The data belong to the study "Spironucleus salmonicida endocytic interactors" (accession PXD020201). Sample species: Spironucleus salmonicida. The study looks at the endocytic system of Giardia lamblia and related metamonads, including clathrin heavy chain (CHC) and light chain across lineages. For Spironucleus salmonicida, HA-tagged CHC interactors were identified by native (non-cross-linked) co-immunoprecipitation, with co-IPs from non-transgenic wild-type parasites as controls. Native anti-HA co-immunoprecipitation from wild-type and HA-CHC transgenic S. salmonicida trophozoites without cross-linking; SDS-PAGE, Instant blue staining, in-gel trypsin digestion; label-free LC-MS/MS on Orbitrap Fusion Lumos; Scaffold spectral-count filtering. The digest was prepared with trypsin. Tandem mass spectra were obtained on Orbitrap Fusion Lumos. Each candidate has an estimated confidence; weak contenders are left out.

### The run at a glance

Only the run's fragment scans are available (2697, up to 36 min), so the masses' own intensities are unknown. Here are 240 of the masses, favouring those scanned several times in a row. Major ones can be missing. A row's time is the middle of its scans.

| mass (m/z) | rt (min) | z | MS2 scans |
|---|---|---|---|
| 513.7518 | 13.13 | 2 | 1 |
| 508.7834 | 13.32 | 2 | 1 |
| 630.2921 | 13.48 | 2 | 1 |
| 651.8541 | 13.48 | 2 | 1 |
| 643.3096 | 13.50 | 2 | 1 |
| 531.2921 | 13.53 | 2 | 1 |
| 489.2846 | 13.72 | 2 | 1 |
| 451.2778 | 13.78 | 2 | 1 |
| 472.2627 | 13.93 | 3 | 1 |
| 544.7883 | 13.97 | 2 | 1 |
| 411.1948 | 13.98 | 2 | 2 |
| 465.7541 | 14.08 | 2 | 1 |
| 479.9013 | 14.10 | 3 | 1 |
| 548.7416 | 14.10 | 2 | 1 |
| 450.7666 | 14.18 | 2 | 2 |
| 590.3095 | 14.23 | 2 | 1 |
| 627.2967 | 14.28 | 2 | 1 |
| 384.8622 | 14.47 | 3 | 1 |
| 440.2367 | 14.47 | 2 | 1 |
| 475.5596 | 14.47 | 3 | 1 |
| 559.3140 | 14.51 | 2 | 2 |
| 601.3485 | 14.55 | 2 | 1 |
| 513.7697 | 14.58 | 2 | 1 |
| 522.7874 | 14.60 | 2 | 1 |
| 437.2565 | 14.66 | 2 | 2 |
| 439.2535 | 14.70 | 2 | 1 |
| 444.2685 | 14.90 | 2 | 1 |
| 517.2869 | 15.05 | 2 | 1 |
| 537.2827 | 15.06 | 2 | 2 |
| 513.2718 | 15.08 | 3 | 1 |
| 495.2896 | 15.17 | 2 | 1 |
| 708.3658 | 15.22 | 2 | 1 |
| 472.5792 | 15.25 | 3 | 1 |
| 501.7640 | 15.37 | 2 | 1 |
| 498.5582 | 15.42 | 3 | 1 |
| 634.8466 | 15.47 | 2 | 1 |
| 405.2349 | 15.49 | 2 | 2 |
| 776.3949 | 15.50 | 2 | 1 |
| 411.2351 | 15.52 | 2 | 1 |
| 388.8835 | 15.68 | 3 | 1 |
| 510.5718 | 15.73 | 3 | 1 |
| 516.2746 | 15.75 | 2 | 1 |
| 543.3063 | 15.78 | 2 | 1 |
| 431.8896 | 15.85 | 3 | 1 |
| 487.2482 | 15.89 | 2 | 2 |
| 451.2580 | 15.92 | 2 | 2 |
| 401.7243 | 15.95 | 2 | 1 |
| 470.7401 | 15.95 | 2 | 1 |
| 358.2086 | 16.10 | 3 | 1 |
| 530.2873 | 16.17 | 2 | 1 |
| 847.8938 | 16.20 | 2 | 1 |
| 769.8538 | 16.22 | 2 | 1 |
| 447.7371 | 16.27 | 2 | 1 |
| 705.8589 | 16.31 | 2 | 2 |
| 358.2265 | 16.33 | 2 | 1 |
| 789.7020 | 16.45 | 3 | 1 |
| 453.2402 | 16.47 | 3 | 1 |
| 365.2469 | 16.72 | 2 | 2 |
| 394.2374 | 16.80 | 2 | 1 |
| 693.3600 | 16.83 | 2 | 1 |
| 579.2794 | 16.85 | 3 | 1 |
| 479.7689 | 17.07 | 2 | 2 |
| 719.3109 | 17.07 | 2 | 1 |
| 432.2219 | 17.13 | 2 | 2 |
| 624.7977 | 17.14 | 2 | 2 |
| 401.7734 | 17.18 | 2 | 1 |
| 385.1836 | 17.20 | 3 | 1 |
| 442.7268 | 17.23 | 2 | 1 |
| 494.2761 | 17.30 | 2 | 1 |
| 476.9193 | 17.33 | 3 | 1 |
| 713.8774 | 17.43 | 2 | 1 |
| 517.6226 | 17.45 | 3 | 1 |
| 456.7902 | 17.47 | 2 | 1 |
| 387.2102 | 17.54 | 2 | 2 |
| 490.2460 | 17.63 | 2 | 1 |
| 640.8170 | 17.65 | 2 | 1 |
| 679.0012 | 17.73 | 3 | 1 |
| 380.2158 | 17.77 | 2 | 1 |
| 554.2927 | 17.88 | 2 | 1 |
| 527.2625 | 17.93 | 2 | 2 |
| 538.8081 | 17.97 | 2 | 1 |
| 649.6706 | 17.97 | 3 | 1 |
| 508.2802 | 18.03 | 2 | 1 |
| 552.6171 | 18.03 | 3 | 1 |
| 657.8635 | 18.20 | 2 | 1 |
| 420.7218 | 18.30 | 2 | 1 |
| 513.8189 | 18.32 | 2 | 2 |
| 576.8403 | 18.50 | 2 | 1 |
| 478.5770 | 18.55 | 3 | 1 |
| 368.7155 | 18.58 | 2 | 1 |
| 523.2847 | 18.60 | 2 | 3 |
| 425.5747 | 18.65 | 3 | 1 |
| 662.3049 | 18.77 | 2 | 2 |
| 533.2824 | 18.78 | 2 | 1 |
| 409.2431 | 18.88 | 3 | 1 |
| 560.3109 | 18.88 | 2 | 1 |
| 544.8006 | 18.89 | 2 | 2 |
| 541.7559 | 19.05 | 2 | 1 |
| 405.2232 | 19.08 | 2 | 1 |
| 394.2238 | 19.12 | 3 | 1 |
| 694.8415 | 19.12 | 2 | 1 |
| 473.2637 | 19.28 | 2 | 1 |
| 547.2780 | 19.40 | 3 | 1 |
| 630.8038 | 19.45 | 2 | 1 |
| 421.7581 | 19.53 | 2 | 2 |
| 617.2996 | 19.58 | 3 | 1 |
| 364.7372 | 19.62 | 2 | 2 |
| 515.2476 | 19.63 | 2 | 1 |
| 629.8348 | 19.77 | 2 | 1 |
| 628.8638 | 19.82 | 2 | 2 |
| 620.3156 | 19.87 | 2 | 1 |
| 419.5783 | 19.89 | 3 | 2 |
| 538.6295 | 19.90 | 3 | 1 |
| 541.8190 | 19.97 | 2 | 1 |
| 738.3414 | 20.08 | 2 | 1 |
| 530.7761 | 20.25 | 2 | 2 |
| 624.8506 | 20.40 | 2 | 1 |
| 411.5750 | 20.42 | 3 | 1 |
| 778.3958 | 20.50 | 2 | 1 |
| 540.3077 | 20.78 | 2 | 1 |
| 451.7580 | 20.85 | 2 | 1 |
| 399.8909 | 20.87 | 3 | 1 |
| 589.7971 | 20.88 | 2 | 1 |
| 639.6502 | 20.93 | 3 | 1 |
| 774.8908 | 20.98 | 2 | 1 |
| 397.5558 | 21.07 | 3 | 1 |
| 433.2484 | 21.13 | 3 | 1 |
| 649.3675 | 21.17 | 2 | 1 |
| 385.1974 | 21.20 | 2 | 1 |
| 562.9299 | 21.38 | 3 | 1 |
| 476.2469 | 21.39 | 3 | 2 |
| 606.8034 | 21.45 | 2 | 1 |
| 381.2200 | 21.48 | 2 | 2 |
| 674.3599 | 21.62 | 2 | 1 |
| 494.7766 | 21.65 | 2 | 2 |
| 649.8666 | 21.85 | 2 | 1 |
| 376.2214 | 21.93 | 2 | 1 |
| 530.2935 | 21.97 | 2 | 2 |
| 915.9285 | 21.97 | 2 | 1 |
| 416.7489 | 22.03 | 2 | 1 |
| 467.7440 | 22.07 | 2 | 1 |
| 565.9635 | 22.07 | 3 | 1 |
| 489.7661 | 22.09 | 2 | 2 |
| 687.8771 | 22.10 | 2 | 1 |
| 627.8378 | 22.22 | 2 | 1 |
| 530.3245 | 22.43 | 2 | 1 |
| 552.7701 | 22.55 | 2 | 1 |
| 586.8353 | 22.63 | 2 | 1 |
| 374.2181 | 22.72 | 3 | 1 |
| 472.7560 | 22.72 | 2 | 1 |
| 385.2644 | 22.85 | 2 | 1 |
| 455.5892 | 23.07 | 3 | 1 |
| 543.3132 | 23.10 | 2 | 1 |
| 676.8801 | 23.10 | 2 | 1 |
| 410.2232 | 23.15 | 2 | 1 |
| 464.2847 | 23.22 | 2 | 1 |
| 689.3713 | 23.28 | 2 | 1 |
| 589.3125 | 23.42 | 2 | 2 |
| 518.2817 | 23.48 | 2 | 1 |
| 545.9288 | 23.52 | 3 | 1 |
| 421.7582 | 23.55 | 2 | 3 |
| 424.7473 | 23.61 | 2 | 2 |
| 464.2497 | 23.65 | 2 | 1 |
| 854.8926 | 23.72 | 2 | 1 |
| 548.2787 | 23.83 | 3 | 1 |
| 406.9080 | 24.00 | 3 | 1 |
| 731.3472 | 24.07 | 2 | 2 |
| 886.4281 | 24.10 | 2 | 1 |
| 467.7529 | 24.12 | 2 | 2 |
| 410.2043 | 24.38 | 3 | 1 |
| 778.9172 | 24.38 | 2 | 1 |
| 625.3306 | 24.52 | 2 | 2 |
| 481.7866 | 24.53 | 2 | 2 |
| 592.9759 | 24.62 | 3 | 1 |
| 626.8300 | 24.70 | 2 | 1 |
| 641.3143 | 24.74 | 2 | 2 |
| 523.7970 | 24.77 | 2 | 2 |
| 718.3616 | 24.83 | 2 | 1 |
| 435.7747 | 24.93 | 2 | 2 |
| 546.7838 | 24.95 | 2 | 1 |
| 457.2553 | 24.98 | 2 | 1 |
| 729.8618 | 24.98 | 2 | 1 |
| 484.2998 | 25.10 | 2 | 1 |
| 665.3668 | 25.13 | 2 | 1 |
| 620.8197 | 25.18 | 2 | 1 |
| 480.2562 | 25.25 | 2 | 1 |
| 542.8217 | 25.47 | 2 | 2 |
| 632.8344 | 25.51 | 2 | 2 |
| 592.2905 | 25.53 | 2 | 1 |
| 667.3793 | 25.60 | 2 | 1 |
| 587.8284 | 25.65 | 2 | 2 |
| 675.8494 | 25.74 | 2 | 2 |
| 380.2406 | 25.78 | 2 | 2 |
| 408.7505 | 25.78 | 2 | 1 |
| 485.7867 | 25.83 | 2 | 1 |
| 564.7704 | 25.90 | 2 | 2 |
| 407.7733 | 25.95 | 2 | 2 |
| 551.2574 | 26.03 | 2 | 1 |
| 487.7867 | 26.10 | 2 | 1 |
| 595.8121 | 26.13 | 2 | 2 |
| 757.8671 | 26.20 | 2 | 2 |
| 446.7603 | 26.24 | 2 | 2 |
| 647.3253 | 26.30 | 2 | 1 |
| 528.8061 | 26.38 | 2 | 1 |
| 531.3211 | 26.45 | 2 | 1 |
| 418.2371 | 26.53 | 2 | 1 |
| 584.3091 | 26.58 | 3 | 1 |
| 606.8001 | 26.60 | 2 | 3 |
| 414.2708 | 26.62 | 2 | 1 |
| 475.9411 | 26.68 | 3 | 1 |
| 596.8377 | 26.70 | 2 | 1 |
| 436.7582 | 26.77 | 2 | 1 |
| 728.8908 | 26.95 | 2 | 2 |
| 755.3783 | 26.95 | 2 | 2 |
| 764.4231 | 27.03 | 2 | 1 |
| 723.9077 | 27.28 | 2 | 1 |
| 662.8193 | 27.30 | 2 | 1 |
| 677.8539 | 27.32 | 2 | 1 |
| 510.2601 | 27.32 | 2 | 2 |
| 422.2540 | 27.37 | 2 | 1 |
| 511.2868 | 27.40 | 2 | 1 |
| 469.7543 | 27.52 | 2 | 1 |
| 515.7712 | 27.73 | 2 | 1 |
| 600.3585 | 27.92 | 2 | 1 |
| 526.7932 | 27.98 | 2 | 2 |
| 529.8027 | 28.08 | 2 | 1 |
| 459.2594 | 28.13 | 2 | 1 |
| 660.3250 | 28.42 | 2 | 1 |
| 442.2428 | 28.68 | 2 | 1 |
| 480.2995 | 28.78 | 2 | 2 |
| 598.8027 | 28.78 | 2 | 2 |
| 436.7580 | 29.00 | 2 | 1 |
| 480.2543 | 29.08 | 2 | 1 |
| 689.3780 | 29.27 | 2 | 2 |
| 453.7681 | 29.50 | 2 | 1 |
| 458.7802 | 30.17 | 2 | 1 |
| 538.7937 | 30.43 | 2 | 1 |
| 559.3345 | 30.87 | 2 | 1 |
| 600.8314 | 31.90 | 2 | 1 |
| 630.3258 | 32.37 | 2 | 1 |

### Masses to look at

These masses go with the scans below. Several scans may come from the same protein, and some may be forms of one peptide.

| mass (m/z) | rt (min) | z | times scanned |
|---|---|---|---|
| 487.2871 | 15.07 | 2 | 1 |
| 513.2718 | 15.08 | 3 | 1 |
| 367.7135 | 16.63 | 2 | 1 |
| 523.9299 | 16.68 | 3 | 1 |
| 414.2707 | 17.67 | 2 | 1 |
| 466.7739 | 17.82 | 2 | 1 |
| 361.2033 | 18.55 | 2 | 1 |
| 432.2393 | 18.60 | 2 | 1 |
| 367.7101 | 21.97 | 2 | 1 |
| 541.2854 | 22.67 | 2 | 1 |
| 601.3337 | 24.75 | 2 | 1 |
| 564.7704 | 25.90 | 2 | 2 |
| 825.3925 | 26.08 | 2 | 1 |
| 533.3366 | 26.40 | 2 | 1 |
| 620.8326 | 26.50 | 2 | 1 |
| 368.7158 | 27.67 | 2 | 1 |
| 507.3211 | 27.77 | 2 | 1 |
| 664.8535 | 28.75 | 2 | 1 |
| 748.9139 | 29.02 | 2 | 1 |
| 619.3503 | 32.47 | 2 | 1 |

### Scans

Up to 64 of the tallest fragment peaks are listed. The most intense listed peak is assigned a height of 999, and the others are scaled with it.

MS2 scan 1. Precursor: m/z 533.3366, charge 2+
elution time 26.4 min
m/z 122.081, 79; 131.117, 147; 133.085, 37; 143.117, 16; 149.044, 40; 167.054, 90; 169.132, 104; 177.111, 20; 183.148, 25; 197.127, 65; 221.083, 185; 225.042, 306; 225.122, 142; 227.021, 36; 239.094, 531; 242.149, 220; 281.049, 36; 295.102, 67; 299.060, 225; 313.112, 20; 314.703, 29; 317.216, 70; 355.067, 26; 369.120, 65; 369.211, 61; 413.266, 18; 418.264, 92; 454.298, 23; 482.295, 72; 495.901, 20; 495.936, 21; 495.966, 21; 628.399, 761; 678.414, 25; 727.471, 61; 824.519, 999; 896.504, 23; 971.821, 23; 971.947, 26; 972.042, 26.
Peak annotations:
m/z 169.132: PV-CO internal
m/z 197.127: PV internal
m/z 225.122: b2-NH3
m/z 242.149: b2
m/z 314.703: y6²⁺
m/z 317.216: y3
m/z 369.211: PITG internal
m/z 418.264: y4
m/z 482.295: PITGL internal
m/z 628.399: y6
m/z 727.471: y7
m/z 824.519: y8
Candidate: LQPVPITGLK
Certainty: 0.99
Protein: Dynein heavy chain (SS50377_18281, V6LE55)

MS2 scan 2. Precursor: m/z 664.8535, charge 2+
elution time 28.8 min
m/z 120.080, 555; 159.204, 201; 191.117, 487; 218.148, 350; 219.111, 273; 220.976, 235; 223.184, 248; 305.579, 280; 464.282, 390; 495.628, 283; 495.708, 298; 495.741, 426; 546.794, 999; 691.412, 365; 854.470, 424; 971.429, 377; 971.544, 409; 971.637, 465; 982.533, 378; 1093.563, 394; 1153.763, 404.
Peak annotations:
m/z 120.080: Imm-F
m/z 191.117: a2
m/z 218.148: y2
m/z 219.111: b2
m/z 464.282: y4
m/z 691.412: y6
m/z 854.470: y7
m/z 982.533: y8
m/z 1093.563: y9-NH3
Candidate: AFQQYNLFVAK
Certainty: 0.99
Protein: Dynein heavy chain (SS50377_18281, V6LE55)

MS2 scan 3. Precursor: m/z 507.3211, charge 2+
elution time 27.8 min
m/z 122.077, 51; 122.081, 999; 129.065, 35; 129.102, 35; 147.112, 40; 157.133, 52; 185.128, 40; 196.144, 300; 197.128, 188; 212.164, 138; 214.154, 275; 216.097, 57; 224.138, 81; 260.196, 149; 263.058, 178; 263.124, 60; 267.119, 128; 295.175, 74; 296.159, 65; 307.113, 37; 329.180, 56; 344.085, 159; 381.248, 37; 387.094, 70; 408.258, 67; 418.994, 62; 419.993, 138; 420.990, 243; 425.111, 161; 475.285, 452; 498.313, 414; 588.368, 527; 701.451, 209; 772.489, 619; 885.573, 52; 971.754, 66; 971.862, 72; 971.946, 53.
Peak annotations:
m/z 129.102: y1-H2O
m/z 147.112: y1
m/z 157.133: IA-CO internal
m/z 185.128: IA internal
m/z 214.154: a2
m/z 216.097: SQ internal
m/z 224.138: b2-H2O
m/z 260.196: y2
m/z 295.175: b3-H2O
m/z 296.159: b3-NH3
m/z 329.180: ISQ internal
m/z 408.258: b4-H2O
m/z 475.285: y4
m/z 498.313: parent-H2O²⁺
m/z 588.368: y5
m/z 701.451: y6
m/z 772.489: y7
m/z 885.573: y8
Candidate: QIALISQLK
Certainty: 0.99
Protein: Uncharacterized protein (SS50377_13993, V6LMU4)

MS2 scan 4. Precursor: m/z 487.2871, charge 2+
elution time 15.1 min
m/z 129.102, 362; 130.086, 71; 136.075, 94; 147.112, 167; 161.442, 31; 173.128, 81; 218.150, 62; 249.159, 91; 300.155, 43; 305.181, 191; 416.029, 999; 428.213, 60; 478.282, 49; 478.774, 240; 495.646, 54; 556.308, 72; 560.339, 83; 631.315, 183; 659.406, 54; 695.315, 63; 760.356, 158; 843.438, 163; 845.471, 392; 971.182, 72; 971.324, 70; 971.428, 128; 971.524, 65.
Peak annotations:
m/z 129.102: y1-H2O
m/z 130.086: y1-NH3
m/z 147.112: y1
m/z 218.150: y2
m/z 300.155: EVA internal
m/z 305.181: y3
m/z 478.282: parent-H2O²⁺
m/z 478.774: parent-NH3²⁺
m/z 556.308: b6
m/z 560.339: y6
m/z 659.406: y7
m/z 845.471: y9
Candidate: KGEVAAISAK
Certainty: 0.99
Protein: Dynein heavy chain (SS50377_18281, V6LE55)

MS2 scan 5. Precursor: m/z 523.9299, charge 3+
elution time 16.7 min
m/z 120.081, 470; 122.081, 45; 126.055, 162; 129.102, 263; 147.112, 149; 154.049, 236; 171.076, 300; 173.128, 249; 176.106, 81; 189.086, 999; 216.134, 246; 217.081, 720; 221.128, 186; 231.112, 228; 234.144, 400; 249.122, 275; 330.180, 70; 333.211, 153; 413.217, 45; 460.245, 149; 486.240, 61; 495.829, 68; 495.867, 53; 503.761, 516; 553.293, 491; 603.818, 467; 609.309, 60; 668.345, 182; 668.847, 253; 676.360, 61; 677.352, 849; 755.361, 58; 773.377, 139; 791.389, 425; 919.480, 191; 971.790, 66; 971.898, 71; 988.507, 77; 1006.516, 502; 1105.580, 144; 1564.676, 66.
Peak annotations:
m/z 120.081: Imm-F
m/z 129.102: y1-H2O
m/z 147.112: y1
m/z 189.086: a2
m/z 216.134: y2-H2O
m/z 217.081: b2
m/z 221.128: FT-CO internal
m/z 231.112: FT-H2O internal
m/z 234.144: y2
m/z 249.122: FT internal
m/z 333.211: y3
m/z 460.245: y8²⁺
m/z 503.761: y9²⁺
m/z 553.293: y10²⁺
m/z 603.818: y11²⁺
m/z 668.345: y12-H2O²⁺
m/z 668.847: y12-H2O²⁺ M+1
m/z 676.360: y6
m/z 677.352: y12²⁺
m/z 773.377: y7-H2O
m/z 791.389: y7
m/z 919.480: y8
m/z 988.507: y9-H2O
m/z 1006.516: y9
m/z 1105.580: y10
Candidate: SEFTVSKDNTQVSK
Certainty: 0.99
Protein: Dynein axonemal intermediate chain 4 (SS50377_13409, V6M0E5)

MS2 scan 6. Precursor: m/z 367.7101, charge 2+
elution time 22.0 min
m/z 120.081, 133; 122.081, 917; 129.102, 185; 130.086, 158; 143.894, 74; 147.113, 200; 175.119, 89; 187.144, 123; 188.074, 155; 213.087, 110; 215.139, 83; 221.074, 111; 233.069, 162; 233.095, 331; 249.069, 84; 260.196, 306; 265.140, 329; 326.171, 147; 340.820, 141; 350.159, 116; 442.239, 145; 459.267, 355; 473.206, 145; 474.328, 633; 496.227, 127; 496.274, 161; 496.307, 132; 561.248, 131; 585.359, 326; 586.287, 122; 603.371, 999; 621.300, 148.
Peak annotations: none made
Candidate: no peptide assigned

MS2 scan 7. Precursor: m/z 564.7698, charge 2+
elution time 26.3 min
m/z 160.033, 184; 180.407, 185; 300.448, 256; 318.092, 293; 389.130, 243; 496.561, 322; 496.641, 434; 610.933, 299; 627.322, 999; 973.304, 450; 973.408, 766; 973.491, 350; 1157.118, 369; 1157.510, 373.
Peak annotations:
m/z 318.092: b3
m/z 389.130: b4
m/z 627.322: y5
Candidate: SDDAIAYFAR
Certainty: 0.90
Protein: Dynein heavy chain (SS50377_18281, V6LE55)

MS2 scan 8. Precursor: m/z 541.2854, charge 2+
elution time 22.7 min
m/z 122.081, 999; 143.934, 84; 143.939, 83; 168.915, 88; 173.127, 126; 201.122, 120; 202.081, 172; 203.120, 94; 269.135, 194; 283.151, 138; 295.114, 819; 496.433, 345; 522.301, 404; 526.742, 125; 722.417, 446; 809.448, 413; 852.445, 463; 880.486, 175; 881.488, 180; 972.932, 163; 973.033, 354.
Peak annotations:
m/z 202.081: b2
m/z 522.301: y4
m/z 722.417: y6
m/z 809.448: y7
m/z 880.486: y8
m/z 881.488: y8 M+1
Candidate: SNASTVFTVR
Certainty: 0.90
Protein: MSP domain-containing protein (SS50377_12295, V6LSL1)

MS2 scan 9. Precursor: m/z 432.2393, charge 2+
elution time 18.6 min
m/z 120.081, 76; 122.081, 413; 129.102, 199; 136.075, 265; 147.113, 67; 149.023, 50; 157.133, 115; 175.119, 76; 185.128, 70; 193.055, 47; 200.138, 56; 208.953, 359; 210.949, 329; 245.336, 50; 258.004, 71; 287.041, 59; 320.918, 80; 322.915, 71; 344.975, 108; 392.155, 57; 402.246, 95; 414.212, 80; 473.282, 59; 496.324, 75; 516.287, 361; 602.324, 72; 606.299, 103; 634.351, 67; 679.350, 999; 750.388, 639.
Peak annotations:
m/z 136.075: Imm-Y
m/z 157.133: a2
m/z 175.119: y1
m/z 185.128: b2
m/z 392.155: YNN internal
m/z 402.246: y3
m/z 516.287: y4
m/z 679.350: y5
m/z 750.388: y6
Candidate: LAYNNIR
Certainty: 0.90
Protein: Uncharacterized protein (SS50377_13414, V6M0E9)

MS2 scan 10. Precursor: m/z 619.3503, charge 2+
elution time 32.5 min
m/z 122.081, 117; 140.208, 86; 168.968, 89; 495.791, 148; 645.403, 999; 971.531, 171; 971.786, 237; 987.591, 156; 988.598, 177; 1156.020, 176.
Peak annotations:
m/z 645.403: y5
m/z 987.591: y8
m/z 988.598: y8 M+1
Candidate: SYTQIPIFLR
Certainty: 0.60
Protein: Uncharacterized protein (SS50377_13414, V6M0E9), if the peptide is right

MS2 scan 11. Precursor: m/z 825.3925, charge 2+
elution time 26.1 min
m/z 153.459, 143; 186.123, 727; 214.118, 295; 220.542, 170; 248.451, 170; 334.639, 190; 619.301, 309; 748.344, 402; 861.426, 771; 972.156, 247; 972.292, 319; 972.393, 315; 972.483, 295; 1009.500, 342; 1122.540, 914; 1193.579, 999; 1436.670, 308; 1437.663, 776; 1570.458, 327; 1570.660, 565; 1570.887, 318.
Peak annotations:
m/z 186.123: a2
m/z 214.118: b2
m/z 619.301: y5
m/z 748.344: y6
m/z 861.426: y7
m/z 1122.540: y9
m/z 1193.579: y10
m/z 1436.670: y12
Candidate: NVDQANFLEVESER
Certainty: 0.90
Protein: Dynein axonemal intermediate chain 4 (SS50377_13409, V6M0E5)

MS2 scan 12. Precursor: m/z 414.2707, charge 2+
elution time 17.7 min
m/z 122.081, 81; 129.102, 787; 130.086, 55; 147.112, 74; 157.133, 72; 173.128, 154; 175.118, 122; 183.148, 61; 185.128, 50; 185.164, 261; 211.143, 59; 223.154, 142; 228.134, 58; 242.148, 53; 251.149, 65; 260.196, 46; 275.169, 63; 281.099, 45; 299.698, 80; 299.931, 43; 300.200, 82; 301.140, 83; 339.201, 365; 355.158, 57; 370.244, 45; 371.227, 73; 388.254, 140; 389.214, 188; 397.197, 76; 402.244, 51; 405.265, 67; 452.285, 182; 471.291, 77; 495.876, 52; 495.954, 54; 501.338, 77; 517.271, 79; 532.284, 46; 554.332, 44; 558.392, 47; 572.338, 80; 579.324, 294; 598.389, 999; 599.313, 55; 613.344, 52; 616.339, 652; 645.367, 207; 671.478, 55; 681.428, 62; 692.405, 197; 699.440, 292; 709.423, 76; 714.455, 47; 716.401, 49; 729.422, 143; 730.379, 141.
Peak annotations:
m/z 129.102: y1-H2O
m/z 130.086: y1-NH3
m/z 147.112: y1
m/z 260.196: y2
m/z 299.698: y5²⁺
m/z 339.201: PLQ internal
m/z 370.244: y3-H2O
m/z 371.227: y3-NH3
m/z 388.254: y3
m/z 405.265: parent-H2O²⁺
m/z 452.285: PLQL internal
m/z 501.338: y4
m/z 598.389: y5
m/z 681.428: b6
m/z 699.440: y6
Candidate: KTPLQLK
Certainty: 0.99
Protein: Dynein axonemal intermediate chain 4 (SS50377_13409, V6M0E5)

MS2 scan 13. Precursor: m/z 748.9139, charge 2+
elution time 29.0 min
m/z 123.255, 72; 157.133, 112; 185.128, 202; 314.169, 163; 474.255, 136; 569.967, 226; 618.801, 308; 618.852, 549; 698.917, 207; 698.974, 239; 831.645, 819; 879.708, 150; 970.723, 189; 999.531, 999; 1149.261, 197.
Peak annotations:
m/z 157.133: a2
m/z 185.128: b2
m/z 314.169: b3
m/z 474.255: y4
m/z 999.531: y9
Candidate: ALEALPLVSEPETK
Certainty: 0.90
Protein: DNA polymerase (SS50377_13679, V6LPX5)

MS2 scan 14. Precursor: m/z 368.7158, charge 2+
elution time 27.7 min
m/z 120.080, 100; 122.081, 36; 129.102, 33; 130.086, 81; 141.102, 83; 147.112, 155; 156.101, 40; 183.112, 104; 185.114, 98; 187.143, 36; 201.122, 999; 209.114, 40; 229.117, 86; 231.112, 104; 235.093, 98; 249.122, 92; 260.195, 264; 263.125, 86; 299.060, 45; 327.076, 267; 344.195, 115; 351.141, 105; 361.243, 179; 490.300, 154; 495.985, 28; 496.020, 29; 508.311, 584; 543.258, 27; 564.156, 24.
Peak annotations: none made
Candidate: no reliable match

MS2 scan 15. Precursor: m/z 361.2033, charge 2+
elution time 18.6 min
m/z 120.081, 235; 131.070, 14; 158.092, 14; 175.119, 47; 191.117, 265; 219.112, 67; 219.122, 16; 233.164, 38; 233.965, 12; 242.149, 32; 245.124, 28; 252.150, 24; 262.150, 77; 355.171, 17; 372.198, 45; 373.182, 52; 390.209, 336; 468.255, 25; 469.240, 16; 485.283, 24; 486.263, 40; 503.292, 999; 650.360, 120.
Peak annotations: none made
Candidate: unknown

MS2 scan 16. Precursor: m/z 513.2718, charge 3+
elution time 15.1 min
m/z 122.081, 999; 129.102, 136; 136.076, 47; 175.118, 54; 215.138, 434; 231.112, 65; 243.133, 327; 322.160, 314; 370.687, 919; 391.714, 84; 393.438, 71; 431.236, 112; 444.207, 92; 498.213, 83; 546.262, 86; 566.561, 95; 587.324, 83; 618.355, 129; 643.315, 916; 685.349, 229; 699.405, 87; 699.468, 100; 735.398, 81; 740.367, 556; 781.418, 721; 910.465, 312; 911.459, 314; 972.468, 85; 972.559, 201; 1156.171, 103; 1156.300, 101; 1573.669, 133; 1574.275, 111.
Peak annotations:
m/z 175.118: y1
m/z 322.160: y5²⁺
m/z 370.687: y6²⁺
m/z 431.236: y3
m/z 444.207: DKEA internal
m/z 546.262: y4
m/z 643.315: y5
m/z 685.349: b6
m/z 740.367: y6
Candidate: IQDKEAIPPDQQR
Certainty: 0.99
Protein: Ubiquitin-ribosomal protein L40 fusion protein (SS50377_12279, V6LTL1)

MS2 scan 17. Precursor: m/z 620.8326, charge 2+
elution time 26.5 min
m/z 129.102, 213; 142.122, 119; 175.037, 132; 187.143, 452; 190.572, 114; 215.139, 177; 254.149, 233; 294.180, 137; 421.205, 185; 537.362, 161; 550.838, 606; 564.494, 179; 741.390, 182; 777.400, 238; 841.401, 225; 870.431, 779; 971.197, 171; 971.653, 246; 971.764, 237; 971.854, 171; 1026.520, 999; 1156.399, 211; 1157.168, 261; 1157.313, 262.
Peak annotations:
m/z 129.102: y1-H2O
m/z 187.143: a2
m/z 215.139: b2
m/z 254.149: b3-H2O
m/z 294.180: y2
m/z 741.390: y6
m/z 870.431: y7
m/z 1026.520: y9
Candidate: LTGVENGYIFK
Certainty: 0.90
Protein: Dynein axonemal intermediate chain 4 (SS50377_13409, V6M0E5)

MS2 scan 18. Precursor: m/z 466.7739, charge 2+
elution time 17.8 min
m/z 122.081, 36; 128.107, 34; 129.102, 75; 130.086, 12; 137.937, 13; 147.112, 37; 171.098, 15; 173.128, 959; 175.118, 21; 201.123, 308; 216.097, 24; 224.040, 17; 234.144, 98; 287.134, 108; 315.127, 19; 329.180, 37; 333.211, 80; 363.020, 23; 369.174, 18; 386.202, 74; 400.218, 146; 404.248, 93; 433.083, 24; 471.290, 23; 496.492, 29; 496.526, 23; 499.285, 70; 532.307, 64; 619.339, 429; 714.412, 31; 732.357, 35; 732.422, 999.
Peak annotations:
m/z 129.102: y1-H2O
m/z 130.086: y1-NH3
m/z 147.112: y1
m/z 173.128: a2
m/z 201.123: b2
m/z 216.097: SQ internal
m/z 234.144: y2
m/z 287.134: SQA internal
m/z 329.180: ISQ internal
m/z 333.211: y3
m/z 386.202: SQAV internal
m/z 400.218: ISQA internal
m/z 404.248: y4
m/z 532.307: y5
m/z 619.339: y6
m/z 714.412: y7-H2O
m/z 732.422: y7
Candidate: TVISQAVSK
Certainty: 0.99
Protein: H(+)-transporting two-sector ATPase (SS50377_11106, V6LVP9)

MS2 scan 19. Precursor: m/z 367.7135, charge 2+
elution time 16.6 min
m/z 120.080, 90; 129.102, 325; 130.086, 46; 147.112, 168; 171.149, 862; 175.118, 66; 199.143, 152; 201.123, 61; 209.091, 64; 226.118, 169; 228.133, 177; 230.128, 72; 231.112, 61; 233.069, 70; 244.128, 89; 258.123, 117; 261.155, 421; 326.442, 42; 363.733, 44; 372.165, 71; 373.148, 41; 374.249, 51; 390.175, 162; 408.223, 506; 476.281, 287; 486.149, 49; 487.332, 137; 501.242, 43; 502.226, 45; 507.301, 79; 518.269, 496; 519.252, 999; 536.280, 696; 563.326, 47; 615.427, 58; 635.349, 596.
Peak annotations: none made
Candidate: no reliable match

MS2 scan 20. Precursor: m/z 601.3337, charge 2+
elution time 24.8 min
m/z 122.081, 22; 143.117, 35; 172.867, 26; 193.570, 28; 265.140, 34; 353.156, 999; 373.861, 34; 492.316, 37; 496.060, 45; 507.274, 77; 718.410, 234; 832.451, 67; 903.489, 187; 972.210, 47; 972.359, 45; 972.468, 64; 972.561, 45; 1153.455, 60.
Peak annotations:
m/z 143.117: a2
m/z 492.316: y4
m/z 507.274: y9-H2O²⁺
m/z 718.410: y6
m/z 832.451: y7
m/z 903.489: y8
Candidate: GLQANPEFVVK
Certainty: 0.90
Protein: Dynein heavy chain (SS50377_18281, V6LE55)

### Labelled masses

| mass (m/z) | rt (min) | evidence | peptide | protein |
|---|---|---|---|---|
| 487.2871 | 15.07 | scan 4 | KGEVAAISAK | Dynein heavy chain (V6LE55) |
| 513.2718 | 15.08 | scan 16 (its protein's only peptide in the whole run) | IQDKEAIPPDQQR | Ubiquitin-ribosomal protein L40 fusion protein (V6LTL1) (rests on one peptide) |
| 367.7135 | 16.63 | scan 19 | unlabelled | - |
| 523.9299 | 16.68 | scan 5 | SEFTVSKDNTQVSK | Dynein axonemal intermediate chain 4 (V6M0E5) |
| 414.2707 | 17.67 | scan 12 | KTPLQLK | Dynein axonemal intermediate chain 4 (V6M0E5) |
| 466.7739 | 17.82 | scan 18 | TVISQAVSK | H(+)-transporting two-sector ATPase (V6LVP9) |
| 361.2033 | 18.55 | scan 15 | unlabelled | - |
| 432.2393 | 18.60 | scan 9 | LAYNNIR | Uncharacterized protein (V6M0E9) |
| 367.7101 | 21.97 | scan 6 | unlabelled | - |
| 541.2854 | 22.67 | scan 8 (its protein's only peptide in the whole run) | SNASTVFTVR | MSP domain-containing protein (V6LSL1) (rests on one peptide) |
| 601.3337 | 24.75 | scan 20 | GLQANPEFVVK | Dynein heavy chain (V6LE55) |
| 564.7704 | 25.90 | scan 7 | SDDAIAYFAR | Dynein heavy chain (V6LE55) |
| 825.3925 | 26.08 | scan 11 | NVDQANFLEVESER | Dynein axonemal intermediate chain 4 (V6M0E5) |
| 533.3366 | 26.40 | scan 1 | LQPVPITGLK | Dynein heavy chain (V6LE55) |
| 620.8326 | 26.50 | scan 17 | LTGVENGYIFK | Dynein axonemal intermediate chain 4 (V6M0E5) |
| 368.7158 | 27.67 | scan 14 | unlabelled | - |
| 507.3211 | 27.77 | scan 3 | QIALISQLK | Uncharacterized protein (V6LMU4) |
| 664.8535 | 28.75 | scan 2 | AFQQYNLFVAK | Dynein heavy chain (V6LE55) |
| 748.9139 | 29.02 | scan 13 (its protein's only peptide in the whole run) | ALEALPLVSEPETK | DNA polymerase (V6LPX5) (rests on one peptide) |
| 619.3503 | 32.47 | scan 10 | SYTQIPIFLR (uncertain) | Uncharacterized protein (V6M0E9), if the peptide is right |

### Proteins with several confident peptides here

- Scans 1, 2, 4, 7 and 20: 5 peptides of Dynein heavy chain (SS50377_18281, V6LE55). These scans cover residues 129-138, 317-327, 720-729, 1151-1160 and 1894-1904 of its 4646 residues.
- Scans 5, 11, 12 and 17: 4 peptides of Dynein axonemal intermediate chain 4 (SS50377_13409, V6M0E5). These scans cover residues 288-308 and 693-717 of its 730 residues.